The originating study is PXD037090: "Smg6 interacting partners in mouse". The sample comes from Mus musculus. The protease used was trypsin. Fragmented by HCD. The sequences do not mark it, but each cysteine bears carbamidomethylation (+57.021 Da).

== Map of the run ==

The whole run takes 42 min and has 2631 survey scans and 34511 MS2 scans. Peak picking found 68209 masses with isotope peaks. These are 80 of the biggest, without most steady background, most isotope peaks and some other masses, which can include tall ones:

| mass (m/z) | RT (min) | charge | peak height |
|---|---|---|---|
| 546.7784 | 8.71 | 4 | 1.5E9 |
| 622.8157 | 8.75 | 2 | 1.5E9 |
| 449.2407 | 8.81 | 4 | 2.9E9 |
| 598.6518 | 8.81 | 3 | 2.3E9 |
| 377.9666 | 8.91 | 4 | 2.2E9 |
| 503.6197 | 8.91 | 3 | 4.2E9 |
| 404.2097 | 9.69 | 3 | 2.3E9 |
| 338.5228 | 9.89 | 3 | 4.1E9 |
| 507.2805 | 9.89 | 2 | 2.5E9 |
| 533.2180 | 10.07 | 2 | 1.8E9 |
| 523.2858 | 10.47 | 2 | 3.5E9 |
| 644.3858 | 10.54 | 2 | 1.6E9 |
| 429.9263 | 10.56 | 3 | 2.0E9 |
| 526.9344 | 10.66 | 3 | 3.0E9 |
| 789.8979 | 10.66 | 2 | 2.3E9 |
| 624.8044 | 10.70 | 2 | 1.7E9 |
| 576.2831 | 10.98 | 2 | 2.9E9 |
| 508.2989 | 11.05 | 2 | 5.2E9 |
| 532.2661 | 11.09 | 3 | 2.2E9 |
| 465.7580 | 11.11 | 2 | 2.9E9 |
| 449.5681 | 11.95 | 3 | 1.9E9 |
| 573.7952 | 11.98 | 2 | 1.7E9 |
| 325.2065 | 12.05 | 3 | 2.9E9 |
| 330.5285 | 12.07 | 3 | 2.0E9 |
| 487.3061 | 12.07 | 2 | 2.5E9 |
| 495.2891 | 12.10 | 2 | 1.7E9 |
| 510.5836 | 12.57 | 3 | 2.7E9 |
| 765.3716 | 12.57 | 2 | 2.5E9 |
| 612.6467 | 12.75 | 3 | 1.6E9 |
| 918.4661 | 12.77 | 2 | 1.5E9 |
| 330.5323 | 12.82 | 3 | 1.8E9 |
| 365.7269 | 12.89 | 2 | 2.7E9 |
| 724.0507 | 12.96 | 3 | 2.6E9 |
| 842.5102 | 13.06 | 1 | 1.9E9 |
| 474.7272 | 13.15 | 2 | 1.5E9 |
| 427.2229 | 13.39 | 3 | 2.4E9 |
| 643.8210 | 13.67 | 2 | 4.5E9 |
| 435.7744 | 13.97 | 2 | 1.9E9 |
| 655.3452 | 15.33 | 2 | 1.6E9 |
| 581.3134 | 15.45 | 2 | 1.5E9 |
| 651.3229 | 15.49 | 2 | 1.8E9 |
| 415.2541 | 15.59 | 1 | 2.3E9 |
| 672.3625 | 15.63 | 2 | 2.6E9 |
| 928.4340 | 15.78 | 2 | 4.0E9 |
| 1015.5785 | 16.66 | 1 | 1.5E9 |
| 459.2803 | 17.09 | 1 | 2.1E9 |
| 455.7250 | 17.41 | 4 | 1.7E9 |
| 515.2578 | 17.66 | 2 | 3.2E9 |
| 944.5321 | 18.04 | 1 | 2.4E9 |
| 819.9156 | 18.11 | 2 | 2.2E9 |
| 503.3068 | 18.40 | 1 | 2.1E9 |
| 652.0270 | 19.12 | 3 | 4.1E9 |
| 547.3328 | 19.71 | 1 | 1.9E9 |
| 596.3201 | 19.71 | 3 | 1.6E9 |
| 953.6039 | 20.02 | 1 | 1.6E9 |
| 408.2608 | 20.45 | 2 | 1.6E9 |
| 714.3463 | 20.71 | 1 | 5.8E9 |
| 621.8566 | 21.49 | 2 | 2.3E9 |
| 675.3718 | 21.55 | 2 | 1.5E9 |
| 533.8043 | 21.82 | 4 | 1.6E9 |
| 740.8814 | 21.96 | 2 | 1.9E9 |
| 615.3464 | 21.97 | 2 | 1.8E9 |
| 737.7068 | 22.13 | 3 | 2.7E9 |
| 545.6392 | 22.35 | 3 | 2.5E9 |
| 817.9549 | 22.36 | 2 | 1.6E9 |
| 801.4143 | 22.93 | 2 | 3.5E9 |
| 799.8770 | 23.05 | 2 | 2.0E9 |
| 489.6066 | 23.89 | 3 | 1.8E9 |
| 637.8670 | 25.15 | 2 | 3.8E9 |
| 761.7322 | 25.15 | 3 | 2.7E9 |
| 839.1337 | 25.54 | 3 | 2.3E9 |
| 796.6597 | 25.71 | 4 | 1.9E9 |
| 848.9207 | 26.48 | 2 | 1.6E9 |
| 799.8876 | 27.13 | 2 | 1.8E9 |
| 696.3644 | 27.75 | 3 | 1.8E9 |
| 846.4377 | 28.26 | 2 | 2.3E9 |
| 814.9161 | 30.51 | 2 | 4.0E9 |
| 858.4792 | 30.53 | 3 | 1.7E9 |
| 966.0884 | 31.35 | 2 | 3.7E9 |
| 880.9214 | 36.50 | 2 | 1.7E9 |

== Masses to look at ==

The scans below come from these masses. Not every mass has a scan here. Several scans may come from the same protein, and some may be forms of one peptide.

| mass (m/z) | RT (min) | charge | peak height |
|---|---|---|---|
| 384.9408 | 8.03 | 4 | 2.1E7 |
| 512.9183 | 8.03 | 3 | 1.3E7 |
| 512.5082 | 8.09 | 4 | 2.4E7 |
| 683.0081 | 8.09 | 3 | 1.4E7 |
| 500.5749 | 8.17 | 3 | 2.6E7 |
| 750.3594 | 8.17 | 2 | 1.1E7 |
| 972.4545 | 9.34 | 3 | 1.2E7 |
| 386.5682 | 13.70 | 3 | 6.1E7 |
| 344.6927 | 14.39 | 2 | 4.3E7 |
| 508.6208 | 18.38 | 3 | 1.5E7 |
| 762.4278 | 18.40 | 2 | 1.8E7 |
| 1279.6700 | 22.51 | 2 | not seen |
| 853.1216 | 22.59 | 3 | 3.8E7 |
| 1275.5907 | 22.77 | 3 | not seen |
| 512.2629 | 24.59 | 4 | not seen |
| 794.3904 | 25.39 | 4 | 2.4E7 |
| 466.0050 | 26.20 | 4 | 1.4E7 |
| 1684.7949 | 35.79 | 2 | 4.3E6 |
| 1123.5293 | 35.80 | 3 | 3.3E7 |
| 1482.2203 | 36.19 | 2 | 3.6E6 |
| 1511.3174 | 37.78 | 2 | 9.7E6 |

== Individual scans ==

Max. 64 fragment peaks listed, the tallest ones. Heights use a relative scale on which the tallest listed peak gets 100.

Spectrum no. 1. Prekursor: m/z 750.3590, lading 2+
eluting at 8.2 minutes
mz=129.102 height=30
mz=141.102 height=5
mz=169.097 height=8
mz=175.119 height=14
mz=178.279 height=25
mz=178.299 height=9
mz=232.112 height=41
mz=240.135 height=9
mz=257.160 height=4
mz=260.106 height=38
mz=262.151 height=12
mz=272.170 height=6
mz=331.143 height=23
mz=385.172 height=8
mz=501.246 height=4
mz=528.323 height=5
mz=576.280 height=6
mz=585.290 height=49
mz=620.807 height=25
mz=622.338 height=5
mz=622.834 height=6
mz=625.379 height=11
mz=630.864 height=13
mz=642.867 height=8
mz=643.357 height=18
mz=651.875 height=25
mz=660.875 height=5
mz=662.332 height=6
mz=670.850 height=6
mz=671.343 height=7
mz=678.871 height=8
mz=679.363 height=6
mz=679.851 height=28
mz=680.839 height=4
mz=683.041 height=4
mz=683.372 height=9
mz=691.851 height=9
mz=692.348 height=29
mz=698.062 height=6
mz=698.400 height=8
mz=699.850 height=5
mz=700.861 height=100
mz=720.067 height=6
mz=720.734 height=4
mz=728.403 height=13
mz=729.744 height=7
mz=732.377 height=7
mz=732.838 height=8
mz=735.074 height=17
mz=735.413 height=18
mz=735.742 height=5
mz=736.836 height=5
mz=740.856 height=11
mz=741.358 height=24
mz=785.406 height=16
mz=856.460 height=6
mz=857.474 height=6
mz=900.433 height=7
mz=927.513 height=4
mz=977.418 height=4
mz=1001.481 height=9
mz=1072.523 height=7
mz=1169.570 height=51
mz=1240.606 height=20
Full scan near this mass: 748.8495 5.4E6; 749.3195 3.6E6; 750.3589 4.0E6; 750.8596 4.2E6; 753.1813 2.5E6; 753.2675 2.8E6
Candidate: CVAPATDCPPQKR
Probability: 99%
From: Targeting protein for Xklp2 (Tpx2, A2APB8)
Peaks accounted for: 175.12 -> y1, 232.11 -> a2, 240.14 -> internal APA, 260.11 -> b2, 331.14 -> b3, 385.17 -> internal PATD, 501.25 -> y8 2+, 528.32 -> y4, 576.28 -> y10-H2O 2+, 585.29 -> y10 2+, 620.81 -> y11 2+, 625.38 -> y5, 741.36 -> p-H2O 2+, 785.41 -> y6, 900.43 -> y7, 1001.48 -> y8, 1072.52 -> y9, 1169.57 -> y10, 1240.61 -> y11

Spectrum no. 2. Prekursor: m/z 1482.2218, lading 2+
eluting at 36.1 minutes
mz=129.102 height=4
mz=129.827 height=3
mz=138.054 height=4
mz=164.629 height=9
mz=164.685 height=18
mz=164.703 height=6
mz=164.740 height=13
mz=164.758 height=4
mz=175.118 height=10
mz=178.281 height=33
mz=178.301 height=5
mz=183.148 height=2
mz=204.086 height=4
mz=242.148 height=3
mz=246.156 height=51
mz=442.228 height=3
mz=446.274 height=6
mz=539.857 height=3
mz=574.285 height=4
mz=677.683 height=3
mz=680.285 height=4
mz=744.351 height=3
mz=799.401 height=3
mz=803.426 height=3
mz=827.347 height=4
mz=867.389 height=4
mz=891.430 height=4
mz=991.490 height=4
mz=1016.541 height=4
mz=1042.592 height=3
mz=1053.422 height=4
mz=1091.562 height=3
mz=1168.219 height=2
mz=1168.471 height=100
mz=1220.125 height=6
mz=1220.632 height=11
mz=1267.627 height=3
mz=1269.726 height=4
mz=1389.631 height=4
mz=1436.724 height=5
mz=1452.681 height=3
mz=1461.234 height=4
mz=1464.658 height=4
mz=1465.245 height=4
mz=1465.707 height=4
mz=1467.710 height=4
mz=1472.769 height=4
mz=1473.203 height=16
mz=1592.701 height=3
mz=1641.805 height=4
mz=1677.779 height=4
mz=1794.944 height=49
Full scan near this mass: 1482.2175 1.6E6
Candidate: SFCERFPEDGPELEEVLIQLAAADAR via the M+1 peak
Probability: 90%
From: Dipeptidyl peptidase 3 (Dpp3, Q99KK7)
Peaks accounted for: 175.12 -> y1, 242.15 -> internal IQ, 246.16 -> y2, 680.29 -> b5, 827.35 -> b6, 1168.47 -> b9, 1220.13 -> y22 2+, 1220.63 -> y22 2+ iso1, 1269.73 -> y12, 1473.20 -> p-NH3 2+, 1794.94 -> y17

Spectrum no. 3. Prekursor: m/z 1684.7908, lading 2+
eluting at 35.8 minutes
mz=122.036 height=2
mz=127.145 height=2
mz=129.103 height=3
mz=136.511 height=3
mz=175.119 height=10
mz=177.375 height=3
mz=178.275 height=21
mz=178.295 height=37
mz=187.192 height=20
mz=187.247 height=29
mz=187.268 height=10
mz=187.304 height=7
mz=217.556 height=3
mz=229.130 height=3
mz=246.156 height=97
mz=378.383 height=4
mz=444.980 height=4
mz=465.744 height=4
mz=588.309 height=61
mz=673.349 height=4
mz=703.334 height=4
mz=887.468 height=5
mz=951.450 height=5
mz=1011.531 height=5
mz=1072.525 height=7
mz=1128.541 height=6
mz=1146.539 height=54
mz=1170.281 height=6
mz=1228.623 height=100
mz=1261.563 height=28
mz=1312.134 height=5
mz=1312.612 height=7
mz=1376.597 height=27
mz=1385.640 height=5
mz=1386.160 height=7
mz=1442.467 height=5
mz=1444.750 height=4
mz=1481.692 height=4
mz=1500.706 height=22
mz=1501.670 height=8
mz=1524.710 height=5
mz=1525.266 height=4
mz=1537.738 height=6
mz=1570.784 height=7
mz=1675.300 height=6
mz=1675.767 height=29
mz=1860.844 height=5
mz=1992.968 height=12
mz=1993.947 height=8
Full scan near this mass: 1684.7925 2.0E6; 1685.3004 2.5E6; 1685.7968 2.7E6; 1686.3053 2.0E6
Candidate: VGPDTERIYDDDFFQNLDGVANALDNIDAR
Probability: 90%
From: Ubiquitin-like modifier-activating enzyme 1 (Uba1, Q02053)
Peaks accounted for: 129.10 -> a2, 175.12 -> y1, 229.13 -> y2-NH3, 246.16 -> y2, 588.31 -> y5, 703.33 -> y6, 887.47 -> y8, 1072.53 -> y10, 1128.54 -> b10-H2O, 1146.54 -> b10, 1228.62 -> y12, 1261.56 -> b11, 1376.60 -> b12, 1385.64 -> y24 2+, 1500.71 -> y26 2+, 1570.78 -> y15, 1675.77 -> p-H2O 2+, 1992.97 -> y18

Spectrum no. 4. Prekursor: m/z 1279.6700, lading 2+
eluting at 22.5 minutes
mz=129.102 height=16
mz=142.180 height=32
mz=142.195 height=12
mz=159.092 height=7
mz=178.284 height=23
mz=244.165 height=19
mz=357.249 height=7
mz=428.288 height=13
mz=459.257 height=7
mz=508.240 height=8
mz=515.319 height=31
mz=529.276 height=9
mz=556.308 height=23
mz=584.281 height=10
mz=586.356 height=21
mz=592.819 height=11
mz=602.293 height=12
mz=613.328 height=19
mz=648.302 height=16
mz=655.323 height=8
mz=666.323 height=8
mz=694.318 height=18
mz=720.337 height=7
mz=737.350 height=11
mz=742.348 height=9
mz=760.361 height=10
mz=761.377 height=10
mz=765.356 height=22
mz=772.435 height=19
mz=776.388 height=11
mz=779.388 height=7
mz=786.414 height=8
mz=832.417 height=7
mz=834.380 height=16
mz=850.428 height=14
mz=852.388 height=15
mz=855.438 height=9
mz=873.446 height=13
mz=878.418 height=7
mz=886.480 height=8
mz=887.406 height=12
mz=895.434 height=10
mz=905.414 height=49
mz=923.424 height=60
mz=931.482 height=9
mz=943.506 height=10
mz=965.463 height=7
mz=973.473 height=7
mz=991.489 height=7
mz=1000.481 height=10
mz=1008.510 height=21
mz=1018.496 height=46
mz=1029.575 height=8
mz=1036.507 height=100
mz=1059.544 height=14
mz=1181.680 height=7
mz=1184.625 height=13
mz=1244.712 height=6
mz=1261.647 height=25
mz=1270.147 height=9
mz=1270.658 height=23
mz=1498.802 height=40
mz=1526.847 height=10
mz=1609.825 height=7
Candidate: EKFENLGIQPPKGVLMYGPPGTGK via the M+1 peak
Probability: 75%
Could also be: EKFENLGIQ[Deamidated]PPKGVLMYGPPGTGK (10%)
From: 26S proteasome regulatory subunit 6A (Psmc3, O88685)
Peaks accounted for under the best match: 129.10 -> y1-H2O, 459.26 -> y5, 556.31 -> y6, 613.33 -> y7, 648.30 -> b5, 761.38 -> b6, 776.39 -> y8, 931.48 -> b8, 1059.54 -> b9, 1270.66 -> p-NH3 2+, 1498.80 -> y15, 1609.83 -> y16-NH3

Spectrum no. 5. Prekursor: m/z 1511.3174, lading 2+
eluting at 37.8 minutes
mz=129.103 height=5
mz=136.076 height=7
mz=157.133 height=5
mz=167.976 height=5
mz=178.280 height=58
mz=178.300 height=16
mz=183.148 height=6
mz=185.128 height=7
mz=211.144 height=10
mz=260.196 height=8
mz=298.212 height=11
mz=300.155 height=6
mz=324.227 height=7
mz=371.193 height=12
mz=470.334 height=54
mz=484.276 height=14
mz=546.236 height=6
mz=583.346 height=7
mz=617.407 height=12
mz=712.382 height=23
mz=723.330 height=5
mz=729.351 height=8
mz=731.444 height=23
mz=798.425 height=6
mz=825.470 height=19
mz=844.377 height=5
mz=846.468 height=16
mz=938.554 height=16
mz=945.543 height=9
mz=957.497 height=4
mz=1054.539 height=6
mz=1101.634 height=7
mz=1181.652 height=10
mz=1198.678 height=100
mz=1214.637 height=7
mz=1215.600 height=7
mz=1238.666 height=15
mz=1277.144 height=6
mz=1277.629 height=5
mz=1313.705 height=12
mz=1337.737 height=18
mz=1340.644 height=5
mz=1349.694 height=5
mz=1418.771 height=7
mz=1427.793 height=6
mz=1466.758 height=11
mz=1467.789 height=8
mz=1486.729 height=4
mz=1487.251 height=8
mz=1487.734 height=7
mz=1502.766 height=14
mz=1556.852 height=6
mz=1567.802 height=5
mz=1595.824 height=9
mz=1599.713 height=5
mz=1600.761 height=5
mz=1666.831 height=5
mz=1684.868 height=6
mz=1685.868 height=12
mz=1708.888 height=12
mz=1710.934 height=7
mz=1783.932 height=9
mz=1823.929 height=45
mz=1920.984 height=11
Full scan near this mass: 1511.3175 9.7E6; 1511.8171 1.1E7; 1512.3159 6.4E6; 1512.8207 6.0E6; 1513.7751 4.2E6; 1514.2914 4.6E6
Candidate: ADIALVELLYHVEELDPGVVDNFPLLK
Probability: 99%
From: Glutathione S-transferase A3 (Gsta3, P30115)
Peaks accounted for: 129.10 -> y1-H2O, 136.08 -> immonium Y, 157.13 -> internal IA-CO, 183.15 -> internal PL-CO, 185.13 -> internal IA, 211.14 -> internal PL, 260.20 -> y2, 298.21 -> internal IAL, 300.16 -> b3, 324.23 -> internal PLL, 371.19 -> b4, 470.33 -> y4, 484.28 -> b5, 583.35 -> b6, 617.41 -> y5, 712.38 -> b7, 731.44 -> y6, 798.43 -> b14 2+, 825.47 -> b8, 846.47 -> y7, 938.55 -> b9, 945.54 -> y8, 1101.63 -> b10, 1181.65 -> y11-NH3, 1198.68 -> y11, 1238.67 -> b11, 1313.71 -> y12, 1337.74 -> b12, 1595.82 -> b14, 1684.87 -> y15, 1685.87 -> y15 iso1, 1708.89 -> b15, 1783.93 -> y16, 1823.93 -> b16, 1920.98 -> b17

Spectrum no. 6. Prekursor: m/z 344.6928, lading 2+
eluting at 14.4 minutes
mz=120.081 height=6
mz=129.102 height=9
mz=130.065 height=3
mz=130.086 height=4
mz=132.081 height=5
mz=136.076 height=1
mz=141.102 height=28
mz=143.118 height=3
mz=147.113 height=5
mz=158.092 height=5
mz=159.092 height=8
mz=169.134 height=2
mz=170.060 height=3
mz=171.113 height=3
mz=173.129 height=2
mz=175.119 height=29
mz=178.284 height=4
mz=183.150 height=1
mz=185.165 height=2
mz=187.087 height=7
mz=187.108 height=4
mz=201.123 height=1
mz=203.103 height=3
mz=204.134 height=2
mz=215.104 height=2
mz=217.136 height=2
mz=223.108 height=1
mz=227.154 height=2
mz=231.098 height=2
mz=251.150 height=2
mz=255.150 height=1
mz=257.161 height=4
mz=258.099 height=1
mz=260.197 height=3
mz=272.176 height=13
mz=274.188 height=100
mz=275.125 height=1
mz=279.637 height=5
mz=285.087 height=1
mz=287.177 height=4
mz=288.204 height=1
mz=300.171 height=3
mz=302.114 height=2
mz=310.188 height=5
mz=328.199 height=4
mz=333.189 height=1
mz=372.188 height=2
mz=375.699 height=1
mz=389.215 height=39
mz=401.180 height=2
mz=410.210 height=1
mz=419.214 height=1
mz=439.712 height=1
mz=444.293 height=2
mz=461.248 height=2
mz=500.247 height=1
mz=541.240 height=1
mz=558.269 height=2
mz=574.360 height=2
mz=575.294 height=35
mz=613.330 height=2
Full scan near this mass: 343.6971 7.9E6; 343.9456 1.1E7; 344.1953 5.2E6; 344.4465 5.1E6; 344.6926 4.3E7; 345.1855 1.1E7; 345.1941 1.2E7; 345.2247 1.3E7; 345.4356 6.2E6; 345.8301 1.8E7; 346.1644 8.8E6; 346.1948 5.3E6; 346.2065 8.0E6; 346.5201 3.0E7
Candidate: none found

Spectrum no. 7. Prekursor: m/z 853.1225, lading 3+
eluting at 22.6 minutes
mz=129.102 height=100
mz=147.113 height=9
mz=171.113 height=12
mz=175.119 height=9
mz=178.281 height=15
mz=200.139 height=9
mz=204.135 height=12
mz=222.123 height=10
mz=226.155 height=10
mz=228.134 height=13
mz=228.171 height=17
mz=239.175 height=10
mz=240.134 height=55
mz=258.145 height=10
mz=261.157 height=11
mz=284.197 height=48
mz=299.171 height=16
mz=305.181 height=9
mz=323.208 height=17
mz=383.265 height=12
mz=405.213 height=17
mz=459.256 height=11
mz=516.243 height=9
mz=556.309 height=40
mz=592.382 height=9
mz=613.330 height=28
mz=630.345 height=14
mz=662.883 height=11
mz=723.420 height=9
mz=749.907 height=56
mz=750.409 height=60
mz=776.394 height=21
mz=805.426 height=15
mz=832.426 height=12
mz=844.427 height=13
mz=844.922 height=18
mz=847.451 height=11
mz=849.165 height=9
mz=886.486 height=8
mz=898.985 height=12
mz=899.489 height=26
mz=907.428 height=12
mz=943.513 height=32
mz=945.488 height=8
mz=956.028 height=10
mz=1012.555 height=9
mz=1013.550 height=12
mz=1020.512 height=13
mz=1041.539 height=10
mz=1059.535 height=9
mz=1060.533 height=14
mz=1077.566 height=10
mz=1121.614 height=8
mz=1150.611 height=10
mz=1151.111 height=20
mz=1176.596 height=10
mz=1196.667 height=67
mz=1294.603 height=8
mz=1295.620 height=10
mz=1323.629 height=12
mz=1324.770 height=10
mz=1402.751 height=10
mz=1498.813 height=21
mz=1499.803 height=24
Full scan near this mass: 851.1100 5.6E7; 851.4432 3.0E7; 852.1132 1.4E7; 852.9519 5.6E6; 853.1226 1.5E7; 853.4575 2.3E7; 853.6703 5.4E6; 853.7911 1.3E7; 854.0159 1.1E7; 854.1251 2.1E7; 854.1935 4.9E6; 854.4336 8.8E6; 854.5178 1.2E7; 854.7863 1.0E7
Candidate: EKFENLGIQPPKGVLMYGPPGTGK
Probability: 99%
From: 26S proteasome regulatory subunit 6A (Psmc3, O88685)
Peaks accounted for: 129.10 -> y1-H2O, 147.11 -> y1, 204.14 -> y2, 240.13 -> b2-H2O, 258.15 -> b2, 299.17 -> internal GIQ, 305.18 -> y3, 323.21 -> internal PPK, 405.21 -> b3, 459.26 -> y5, 516.24 -> b4-H2O, 556.31 -> y6, 592.38 -> internal PPKGVL, 613.33 -> y7, 749.91 -> y15 2+, 750.41 -> y15 2+ iso1, 776.39 -> y8, 805.43 -> y16-NH3 2+, 847.45 -> p-NH3 3+, 898.99 -> y18 2+, 907.43 -> y9, 1012.56 -> y20 2+, 1020.51 -> y10, 1041.54 -> b9-H2O, 1059.54 -> b9, 1150.61 -> y22 2+, 1151.11 -> y22 2+ iso1, 1176.60 -> y12, 1498.81 -> y15
Looks chimeric with: VAIVKPGVPMEIVLNK (2+, m/z 854.02): 171.11 -> b2, 261.16 -> y2, 284.20 -> b3, 383.27 -> b4, 1196.67 -> y11, 1324.77 -> y12

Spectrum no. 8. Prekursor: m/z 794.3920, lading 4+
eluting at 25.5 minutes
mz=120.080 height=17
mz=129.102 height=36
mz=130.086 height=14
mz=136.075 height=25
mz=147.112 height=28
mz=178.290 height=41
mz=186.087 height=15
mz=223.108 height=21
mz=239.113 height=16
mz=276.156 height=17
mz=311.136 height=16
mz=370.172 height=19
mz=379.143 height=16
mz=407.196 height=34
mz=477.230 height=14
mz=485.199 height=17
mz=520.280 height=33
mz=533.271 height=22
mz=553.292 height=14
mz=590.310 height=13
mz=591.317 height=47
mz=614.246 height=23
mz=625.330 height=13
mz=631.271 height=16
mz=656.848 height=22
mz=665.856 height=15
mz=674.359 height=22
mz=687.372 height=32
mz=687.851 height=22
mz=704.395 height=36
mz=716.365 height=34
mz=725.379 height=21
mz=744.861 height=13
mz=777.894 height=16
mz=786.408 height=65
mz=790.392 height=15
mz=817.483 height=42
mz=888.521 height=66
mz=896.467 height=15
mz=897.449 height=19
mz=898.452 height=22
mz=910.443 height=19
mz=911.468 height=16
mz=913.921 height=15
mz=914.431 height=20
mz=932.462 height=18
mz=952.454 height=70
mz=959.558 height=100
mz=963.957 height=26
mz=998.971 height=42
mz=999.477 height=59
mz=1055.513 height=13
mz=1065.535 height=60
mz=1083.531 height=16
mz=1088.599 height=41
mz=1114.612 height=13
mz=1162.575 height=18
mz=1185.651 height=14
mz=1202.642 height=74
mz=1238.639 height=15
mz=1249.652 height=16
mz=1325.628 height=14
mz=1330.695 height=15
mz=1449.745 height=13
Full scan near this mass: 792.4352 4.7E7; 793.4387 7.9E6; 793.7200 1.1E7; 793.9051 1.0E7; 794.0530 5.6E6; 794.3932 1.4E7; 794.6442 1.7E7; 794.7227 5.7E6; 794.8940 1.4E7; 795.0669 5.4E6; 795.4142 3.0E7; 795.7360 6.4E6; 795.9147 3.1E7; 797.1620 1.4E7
Candidate: SARPYVYDLIAVSNHYGAMGVGHYTAYAK
Probability: 90%
From: Ubiquitin carboxyl-terminal hydrolase 4 (Usp4, P35123)
Peaks accounted for: 129.10 -> y1-H2O, 130.09 -> y1-NH3, 136.08 -> immonium Y, 147.11 -> y1, 407.20 -> internal TAYA, 533.27 -> b9 2+, 553.29 -> y5, 625.33 -> b11 2+, 665.86 -> b12-H2O 2+, 674.36 -> b6, 716.37 -> y6, 744.86 -> y14 2+, 910.44 -> y8, 913.92 -> y17 2+, 914.43 -> y17 2+ iso1, 952.45 -> b8, 998.97 -> y19 2+, 999.48 -> y19 2+ iso1, 1055.51 -> y20 2+, 1065.54 -> b9, 1083.53 -> b20 2+, 1249.65 -> b11, 1325.63 -> y13, 1330.70 -> b12-H2O

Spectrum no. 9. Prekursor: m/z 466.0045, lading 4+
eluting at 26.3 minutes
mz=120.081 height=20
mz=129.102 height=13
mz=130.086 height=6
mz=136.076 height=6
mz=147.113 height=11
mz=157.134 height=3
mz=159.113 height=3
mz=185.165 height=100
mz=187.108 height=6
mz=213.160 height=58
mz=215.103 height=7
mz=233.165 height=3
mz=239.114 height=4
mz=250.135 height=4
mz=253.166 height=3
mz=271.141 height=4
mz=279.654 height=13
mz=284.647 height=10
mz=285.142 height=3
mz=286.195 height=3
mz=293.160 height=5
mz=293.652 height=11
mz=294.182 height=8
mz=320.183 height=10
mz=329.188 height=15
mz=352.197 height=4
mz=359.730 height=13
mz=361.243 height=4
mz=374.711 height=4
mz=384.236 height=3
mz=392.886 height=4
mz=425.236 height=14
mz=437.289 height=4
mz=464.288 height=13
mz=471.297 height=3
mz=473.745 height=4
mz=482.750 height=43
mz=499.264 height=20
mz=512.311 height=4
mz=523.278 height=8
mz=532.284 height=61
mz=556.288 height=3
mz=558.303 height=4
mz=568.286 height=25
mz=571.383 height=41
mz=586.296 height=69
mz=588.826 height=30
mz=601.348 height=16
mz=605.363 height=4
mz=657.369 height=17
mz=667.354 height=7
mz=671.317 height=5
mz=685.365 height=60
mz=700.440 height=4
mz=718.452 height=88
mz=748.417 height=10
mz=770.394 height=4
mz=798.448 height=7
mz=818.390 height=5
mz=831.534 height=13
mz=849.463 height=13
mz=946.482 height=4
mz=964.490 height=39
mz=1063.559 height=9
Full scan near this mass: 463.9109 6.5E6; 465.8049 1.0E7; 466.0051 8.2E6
Candidate: LRNDSVIVDTFHGLFK
Probability: 99%
From: Ubiquitin carboxyl-terminal hydrolase 4 (Usp4, P35123)
Peaks accounted for: 120.08 -> immonium F, 129.10 -> y1-H2O, 130.09 -> y1-NH3, 147.11 -> y1, 159.11 -> internal SV-CO, 185.17 -> internal VI-CO, 187.11 -> internal SV, 213.16 -> internal VI, 215.10 -> internal VD, 250.14 -> b4 2+, 253.17 -> b2-NH3, 284.65 -> b5-H2O 2+, 293.65 -> b5 2+, 294.18 -> y2, 374.71 -> y6 2+, 384.24 -> b3, 392.89 -> y10 3+, 425.24 -> y7 2+, 464.29 -> y4, 473.75 -> y8-H2O 2+, 482.75 -> y8 2+, 499.26 -> b4, 523.28 -> b14 3+, 532.28 -> y9 2+, 558.30 -> a5, 568.29 -> b5-H2O, 586.30 -> b5, 588.83 -> y10 2+, 601.35 -> y5, 657.37 -> a6, 667.35 -> b6-H2O, 685.37 -> b6, 748.42 -> y6, 798.45 -> b7, 849.46 -> y7, 946.48 -> y8-H2O, 964.49 -> y8, 1063.56 -> y9

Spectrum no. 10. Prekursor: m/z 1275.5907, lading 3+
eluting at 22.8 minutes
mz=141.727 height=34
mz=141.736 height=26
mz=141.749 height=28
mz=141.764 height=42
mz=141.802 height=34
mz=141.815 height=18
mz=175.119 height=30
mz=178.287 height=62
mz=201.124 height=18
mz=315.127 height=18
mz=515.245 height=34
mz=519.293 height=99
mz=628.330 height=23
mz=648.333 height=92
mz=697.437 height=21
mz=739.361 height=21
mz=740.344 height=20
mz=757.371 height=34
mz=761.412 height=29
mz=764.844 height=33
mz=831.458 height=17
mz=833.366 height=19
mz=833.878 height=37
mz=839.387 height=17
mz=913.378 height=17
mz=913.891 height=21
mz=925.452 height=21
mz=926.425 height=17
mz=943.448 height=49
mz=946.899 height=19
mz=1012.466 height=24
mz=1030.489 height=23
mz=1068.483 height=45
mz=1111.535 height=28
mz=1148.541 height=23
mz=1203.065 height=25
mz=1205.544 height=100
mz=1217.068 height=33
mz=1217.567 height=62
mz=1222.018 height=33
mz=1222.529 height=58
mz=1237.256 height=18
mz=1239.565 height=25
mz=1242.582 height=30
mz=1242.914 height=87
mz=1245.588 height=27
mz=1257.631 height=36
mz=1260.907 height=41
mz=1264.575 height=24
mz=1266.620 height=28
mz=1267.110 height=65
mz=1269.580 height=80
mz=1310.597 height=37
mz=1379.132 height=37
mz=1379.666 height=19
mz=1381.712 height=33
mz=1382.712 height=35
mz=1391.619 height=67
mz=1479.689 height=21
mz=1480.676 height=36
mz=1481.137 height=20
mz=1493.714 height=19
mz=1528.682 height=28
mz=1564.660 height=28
Candidate: SLVLQRPQTWGDCVTWACHHWHTQYCNNIR via the M+1 peak
Probability: 80%
Could also be: SLVLQRPQ[Deamidated]TWGDCVTWACHHWHTQYCNNIR (10%)
From: Ubiquitin-like modifier-activating enzyme 1 (Uba1, Q02053)
Peaks accounted for under the best match: 175.12 -> y1, 201.12 -> b2, 697.44 -> b6, 764.84 -> y11 2+, 833.37 -> y12 2+, 839.39 -> y6, 913.38 -> y13 2+, 1068.48 -> y8, 1148.54 -> b19 2+, 1205.54 -> y9, 1217.07 -> b20 2+, 1217.57 -> b20 2+ iso1, 1222.02 -> y18 2+, 1222.53 -> y18 2+ iso1, 1269.58 -> p-NH3 3+, 1381.71 -> b12, 1382.71 -> b12 iso1, 1391.62 -> y10, 1528.68 -> y11

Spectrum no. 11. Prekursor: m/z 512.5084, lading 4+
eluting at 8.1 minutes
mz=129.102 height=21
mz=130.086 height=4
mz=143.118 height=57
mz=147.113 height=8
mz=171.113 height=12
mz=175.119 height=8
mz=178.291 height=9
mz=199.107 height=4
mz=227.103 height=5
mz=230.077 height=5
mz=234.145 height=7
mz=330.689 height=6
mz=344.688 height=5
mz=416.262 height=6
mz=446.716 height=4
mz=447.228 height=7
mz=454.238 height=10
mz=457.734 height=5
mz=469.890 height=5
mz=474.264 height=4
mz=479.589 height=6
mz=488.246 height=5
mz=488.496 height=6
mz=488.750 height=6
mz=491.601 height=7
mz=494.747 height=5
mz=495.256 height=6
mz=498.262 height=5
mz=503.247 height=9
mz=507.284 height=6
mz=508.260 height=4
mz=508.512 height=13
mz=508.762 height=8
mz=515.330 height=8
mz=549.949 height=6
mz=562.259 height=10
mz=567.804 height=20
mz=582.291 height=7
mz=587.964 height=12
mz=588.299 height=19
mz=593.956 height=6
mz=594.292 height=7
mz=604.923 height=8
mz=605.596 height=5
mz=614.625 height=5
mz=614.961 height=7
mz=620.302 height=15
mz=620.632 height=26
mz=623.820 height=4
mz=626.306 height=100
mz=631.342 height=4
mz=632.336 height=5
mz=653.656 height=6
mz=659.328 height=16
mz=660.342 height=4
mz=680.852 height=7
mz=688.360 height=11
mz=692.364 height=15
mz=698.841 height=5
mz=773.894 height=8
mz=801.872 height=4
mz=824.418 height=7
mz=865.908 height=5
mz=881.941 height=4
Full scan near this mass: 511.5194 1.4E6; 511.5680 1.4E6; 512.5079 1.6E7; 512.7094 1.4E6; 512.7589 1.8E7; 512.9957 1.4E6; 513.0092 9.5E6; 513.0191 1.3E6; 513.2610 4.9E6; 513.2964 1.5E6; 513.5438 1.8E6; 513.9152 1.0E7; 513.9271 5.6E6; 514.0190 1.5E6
Candidate: AVDNTYHKETEKENLQK
Probability: 99%
From: Targeting protein for Xklp2 (Tpx2, A2APB8)
Peaks accounted for: 129.10 -> y1-H2O, 130.09 -> y1-NH3, 143.12 -> a2, 147.11 -> y1, 171.11 -> b2, 494.75 -> y16 4+, 549.95 -> y13 3+, 587.96 -> y14 3+, 588.30 -> y14 3+ iso1, 626.31 -> y15 3+, 631.34 -> y5, 659.33 -> y16 3+, 692.36 -> y11 2+, 773.89 -> y12 2+, 824.42 -> y13 2+

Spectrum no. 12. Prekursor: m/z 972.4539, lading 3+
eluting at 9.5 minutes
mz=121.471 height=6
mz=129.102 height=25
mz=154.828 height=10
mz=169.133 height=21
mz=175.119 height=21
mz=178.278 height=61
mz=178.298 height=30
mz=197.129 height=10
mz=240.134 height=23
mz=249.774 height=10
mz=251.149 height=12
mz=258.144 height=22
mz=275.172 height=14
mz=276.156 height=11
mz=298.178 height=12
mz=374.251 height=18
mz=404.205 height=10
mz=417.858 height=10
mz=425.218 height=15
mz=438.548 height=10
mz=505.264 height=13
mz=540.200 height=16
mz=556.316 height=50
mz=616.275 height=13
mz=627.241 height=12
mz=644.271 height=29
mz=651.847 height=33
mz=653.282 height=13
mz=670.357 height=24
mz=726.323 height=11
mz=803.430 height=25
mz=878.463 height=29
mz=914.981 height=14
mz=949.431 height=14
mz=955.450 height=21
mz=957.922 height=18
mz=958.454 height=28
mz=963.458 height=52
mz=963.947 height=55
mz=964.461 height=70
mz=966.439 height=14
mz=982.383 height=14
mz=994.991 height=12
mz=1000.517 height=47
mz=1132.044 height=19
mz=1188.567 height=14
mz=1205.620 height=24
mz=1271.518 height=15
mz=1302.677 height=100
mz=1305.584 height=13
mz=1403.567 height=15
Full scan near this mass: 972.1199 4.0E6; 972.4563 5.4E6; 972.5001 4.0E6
Candidate: CGGAGHIASDCKFQRPGDPQSAQDKAR via the M+1 peak
Probability: 90%
From: Splicing factor 1 (Sf1, Q64213)
Peaks accounted for: 175.12 -> y1, 374.25 -> y3, 540.20 -> b6, 653.28 -> b7, 670.36 -> y6-H2O, 914.98 -> y16 2+, 957.92 -> b18 2+, 966.44 -> p-NH3 3+, 994.99 -> y17 2+, 1000.52 -> y9

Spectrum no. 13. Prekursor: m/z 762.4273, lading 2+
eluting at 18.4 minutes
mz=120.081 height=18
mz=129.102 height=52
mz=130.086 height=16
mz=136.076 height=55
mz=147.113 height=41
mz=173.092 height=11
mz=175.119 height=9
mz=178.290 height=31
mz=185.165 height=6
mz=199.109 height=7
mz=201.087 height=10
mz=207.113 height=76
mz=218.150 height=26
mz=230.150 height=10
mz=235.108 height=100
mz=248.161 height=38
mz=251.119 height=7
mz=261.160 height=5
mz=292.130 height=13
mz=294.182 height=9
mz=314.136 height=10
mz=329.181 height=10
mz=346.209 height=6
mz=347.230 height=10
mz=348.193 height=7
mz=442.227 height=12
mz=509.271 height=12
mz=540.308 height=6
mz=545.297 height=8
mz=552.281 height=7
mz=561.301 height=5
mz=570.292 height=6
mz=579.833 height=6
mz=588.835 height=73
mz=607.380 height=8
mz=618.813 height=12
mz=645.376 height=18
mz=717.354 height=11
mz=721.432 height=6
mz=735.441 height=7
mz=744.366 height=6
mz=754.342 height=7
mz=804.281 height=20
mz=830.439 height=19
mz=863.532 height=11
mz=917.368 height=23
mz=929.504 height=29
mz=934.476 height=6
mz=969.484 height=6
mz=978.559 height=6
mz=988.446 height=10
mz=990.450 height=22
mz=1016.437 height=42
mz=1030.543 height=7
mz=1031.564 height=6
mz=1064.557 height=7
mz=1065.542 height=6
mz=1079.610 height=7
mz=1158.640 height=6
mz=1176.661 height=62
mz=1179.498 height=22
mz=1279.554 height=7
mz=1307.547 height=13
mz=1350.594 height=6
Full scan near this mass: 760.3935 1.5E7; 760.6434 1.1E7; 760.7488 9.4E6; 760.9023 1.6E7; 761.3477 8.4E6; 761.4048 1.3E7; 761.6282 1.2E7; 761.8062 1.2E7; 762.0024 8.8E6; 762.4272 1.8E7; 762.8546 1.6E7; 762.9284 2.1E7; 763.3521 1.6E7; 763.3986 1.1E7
Candidate: AYLPTDKQFLVTK
Probability: 99%
From: Ubiquitin-like-conjugating enzyme ATG3 (Atg3, Q9CPX6)
Peaks accounted for: 120.08 -> immonium F, 129.10 -> y1-H2O, 130.09 -> y1-NH3, 136.08 -> immonium Y, 147.11 -> y1, 199.11 -> internal PT, 207.11 -> a2, 230.15 -> y2-H2O, 235.11 -> b2, 248.16 -> y2, 261.16 -> internal FL, 314.14 -> internal PTD, 347.23 -> y3, 348.19 -> b3, 442.23 -> internal PTDK, 540.31 -> y9 2+, 570.29 -> internal PTDKQ, 579.83 -> y10-H2O 2+, 588.84 -> y10 2+, 607.38 -> y5, 645.38 -> y11 2+, 717.35 -> internal PTDKQF, 735.44 -> y6, 863.53 -> y7, 978.56 -> y8, 1079.61 -> y9, 1176.66 -> y10

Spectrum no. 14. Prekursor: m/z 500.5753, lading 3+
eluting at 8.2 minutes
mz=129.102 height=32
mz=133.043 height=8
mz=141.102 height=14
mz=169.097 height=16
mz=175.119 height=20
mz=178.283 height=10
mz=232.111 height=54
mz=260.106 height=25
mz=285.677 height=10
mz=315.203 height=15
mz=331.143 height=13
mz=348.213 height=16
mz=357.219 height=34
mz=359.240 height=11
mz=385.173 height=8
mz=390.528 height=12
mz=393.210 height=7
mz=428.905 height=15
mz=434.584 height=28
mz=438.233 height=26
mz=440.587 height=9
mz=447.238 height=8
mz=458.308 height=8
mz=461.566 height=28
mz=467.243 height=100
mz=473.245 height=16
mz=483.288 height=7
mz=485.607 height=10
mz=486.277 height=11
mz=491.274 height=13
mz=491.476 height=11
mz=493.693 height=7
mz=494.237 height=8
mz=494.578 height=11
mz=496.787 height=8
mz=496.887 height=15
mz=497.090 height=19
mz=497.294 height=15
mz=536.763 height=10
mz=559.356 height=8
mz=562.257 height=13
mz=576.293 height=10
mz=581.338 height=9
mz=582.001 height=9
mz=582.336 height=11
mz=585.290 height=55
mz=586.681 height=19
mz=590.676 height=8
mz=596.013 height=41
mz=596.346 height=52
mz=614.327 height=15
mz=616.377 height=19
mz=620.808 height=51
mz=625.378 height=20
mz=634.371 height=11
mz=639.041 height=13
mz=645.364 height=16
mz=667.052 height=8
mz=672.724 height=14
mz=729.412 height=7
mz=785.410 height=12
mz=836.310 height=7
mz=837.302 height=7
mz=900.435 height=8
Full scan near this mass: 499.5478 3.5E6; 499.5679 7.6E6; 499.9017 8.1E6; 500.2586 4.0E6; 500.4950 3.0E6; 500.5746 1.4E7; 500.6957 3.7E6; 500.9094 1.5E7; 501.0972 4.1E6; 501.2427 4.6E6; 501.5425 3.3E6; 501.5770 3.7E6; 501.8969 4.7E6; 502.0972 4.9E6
Same neutral mass as scan 1, in a different charge state and at about the same time. Shared peaks include scan 1's b2, b3, y1, y5, y6, y7, y10 2+ and y11 2+.
Candidate: CVAPATDCPPQKR
Probability: 99%
From: Targeting protein for Xklp2 (Tpx2, A2APB8)
Peaks accounted for: 133.04 -> a1, 175.12 -> y1, 232.11 -> a2, 260.11 -> b2, 331.14 -> b3, 385.17 -> internal PATD, 390.53 -> y10 3+, 393.21 -> y6 2+, 536.76 -> y9 2+, 585.29 -> y10 2+, 620.81 -> y11 2+, 625.38 -> y5, 785.41 -> y6, 900.44 -> y7

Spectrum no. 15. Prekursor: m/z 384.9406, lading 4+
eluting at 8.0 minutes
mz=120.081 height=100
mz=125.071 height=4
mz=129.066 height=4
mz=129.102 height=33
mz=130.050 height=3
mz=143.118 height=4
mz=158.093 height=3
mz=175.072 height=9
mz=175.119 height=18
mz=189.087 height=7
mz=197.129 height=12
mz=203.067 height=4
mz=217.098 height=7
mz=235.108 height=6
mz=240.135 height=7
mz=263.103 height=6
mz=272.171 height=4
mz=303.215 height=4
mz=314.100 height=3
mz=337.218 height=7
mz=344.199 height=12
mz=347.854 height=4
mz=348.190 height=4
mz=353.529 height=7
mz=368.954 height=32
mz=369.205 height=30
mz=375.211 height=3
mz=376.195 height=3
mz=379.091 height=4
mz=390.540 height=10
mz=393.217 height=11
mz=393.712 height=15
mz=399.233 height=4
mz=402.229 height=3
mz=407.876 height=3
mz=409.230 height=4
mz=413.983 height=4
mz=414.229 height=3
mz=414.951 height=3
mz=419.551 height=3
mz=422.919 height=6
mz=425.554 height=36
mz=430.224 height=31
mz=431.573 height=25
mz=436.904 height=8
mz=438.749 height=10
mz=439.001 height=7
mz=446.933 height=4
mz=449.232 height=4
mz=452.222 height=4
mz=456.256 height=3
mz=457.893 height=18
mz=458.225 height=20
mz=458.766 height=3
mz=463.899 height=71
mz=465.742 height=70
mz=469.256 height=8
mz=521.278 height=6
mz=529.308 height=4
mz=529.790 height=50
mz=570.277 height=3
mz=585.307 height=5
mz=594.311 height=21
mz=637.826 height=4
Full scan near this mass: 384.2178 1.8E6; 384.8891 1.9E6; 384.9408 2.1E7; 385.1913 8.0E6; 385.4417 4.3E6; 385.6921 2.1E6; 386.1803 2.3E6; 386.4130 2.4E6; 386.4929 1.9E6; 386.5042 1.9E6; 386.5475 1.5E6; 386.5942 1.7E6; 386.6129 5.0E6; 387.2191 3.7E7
Candidate: FDSEKAGDREVQR
Probability: 99%
From: 26S proteasome regulatory subunit 6A (Psmc3, O88685)
Peaks accounted for: 120.08 -> immonium F, 129.07 -> internal AG, 158.09 -> y1-NH3, 175.07 -> internal DS-CO, 175.12 -> y1, 203.07 -> internal DS, 235.11 -> a2, 263.10 -> b2, 344.20 -> y5 2+, 353.53 -> y9 3+, 425.55 -> y11 3+, 430.22 -> y7 2+, 463.90 -> y12 3+, 465.74 -> y8 2+, 521.28 -> y9-NH3 2+, 529.79 -> y9 2+, 585.31 -> y10-H2O 2+, 594.31 -> y10 2+, 637.83 -> y11 2+

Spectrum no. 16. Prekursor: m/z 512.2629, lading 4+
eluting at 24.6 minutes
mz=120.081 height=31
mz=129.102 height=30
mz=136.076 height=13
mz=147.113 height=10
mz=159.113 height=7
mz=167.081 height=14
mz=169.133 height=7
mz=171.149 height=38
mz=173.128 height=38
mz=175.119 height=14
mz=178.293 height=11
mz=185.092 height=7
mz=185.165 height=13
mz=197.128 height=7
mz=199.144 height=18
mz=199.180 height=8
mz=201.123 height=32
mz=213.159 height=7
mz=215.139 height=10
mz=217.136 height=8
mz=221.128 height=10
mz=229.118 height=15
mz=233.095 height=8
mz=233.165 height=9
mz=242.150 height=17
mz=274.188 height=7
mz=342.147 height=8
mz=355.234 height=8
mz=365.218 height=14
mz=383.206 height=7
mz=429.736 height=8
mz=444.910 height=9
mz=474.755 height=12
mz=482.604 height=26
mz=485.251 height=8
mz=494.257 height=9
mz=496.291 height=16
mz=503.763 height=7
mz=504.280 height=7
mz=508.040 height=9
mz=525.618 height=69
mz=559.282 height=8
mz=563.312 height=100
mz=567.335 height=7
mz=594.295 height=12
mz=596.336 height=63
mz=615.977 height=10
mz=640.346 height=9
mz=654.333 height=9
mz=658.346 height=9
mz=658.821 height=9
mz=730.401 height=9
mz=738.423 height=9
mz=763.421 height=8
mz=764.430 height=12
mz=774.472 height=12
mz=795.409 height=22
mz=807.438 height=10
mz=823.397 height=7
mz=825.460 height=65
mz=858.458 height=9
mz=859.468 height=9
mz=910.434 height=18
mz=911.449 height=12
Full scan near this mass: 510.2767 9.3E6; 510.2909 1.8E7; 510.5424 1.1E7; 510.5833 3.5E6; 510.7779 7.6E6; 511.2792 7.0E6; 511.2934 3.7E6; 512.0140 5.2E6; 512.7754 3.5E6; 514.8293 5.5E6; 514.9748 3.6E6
Candidate: SLAKDLTEAEEQYAHALR via the M+1 peak
Probability: 99%
From: Dynein regulatory complex subunit 2 (Ccdc65, Q8VHI7)
Peaks accounted for: 136.08 -> immonium Y, 173.13 -> a2, 175.12 -> y1, 201.12 -> b2, 365.22 -> b7 2+, 429.74 -> b8 2+, 485.25 -> y8-H2O 2+, 494.26 -> y8 2+, 496.29 -> y4, 567.34 -> y5, 594.30 -> b11 2+, 658.82 -> y11 2+, 730.40 -> y6, 823.40 -> y14 2+, 858.46 -> b8, 859.47 -> b8 iso1

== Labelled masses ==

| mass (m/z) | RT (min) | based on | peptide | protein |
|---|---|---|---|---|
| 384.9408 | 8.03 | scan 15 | FDSEKAGDREVQR | Psmc3 |
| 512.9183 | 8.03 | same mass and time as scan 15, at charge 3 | FDSEKAGDREVQR | Psmc3 |
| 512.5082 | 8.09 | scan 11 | AVDNTYHKETEKENLQK | Tpx2 |
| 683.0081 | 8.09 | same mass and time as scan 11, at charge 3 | AVDNTYHKETEKENLQK | Tpx2 |
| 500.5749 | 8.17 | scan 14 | CVAPATDCPPQKR | Tpx2 |
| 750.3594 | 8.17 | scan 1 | CVAPATDCPPQKR | Tpx2 |
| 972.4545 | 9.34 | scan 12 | CGGAGHIASDCKFQRPGDPQSAQDKAR via the M+1 peak | Sf1 |
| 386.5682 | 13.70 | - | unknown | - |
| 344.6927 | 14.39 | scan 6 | unknown | - |
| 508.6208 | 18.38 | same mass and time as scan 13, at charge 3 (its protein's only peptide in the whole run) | AYLPTDKQFLVTK | Atg3 (rests on one peptide) |
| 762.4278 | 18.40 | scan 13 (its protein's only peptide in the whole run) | AYLPTDKQFLVTK | Atg3 (rests on one peptide) |
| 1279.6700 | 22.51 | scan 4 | EKFENLGIQPPKGVLMYGPPGTGK via the M+1 peak (uncertain) | Psmc3 |
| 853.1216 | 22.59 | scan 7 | EKFENLGIQPPKGVLMYGPPGTGK | Psmc3 |
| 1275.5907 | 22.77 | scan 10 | SLVLQRPQTWGDCVTWACHHWHTQYCNNIR via the M+1 peak (uncertain) | Uba1 |
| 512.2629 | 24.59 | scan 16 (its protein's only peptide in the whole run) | SLAKDLTEAEEQYAHALR via the M+1 peak | Ccdc65 (rests on one peptide) |
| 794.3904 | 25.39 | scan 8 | SARPYVYDLIAVSNHYGAMGVGHYTAYAK | Usp4 |
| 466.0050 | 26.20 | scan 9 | LRNDSVIVDTFHGLFK | Usp4 |
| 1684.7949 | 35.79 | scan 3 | VGPDTERIYDDDFFQNLDGVANALDNIDAR | Uba1 |
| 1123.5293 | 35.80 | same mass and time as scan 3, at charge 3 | VGPDTERIYDDDFFQNLDGVANALDNIDAR | Uba1 |
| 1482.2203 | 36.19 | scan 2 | SFCERFPEDGPELEEVLIQLAAADAR via the M+1 peak | Dpp3 |
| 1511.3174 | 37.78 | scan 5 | ADIALVELLYHVEELDPGVVDNFPLLK | Gsta3 |

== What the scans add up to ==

- Scans 1, 11 and 14: 2 peptides of Targeting protein for Xklp2 (Tpx2, A2APB8). These scans cover residues 76-92 and 148-160 of its 745 residues.
- Scans 3 and 10: 2 peptides of Ubiquitin-like modifier-activating enzyme 1 (Uba1, Q02053). These scans cover residues 552-581 and 694-723 of its 1058 residues.
- Scans 4, 7 and 15: 2 peptides of 26S proteasome regulatory subunit 6A (Psmc3, O88685). These scans cover residues 213-236 and 299-311 of its 442 residues.
- Scans 8 and 9: 2 peptides of Ubiquitin carboxyl-terminal hydrolase 4 (Usp4, P35123). These scans cover residues 441-456 and 858-886 of its 962 residues.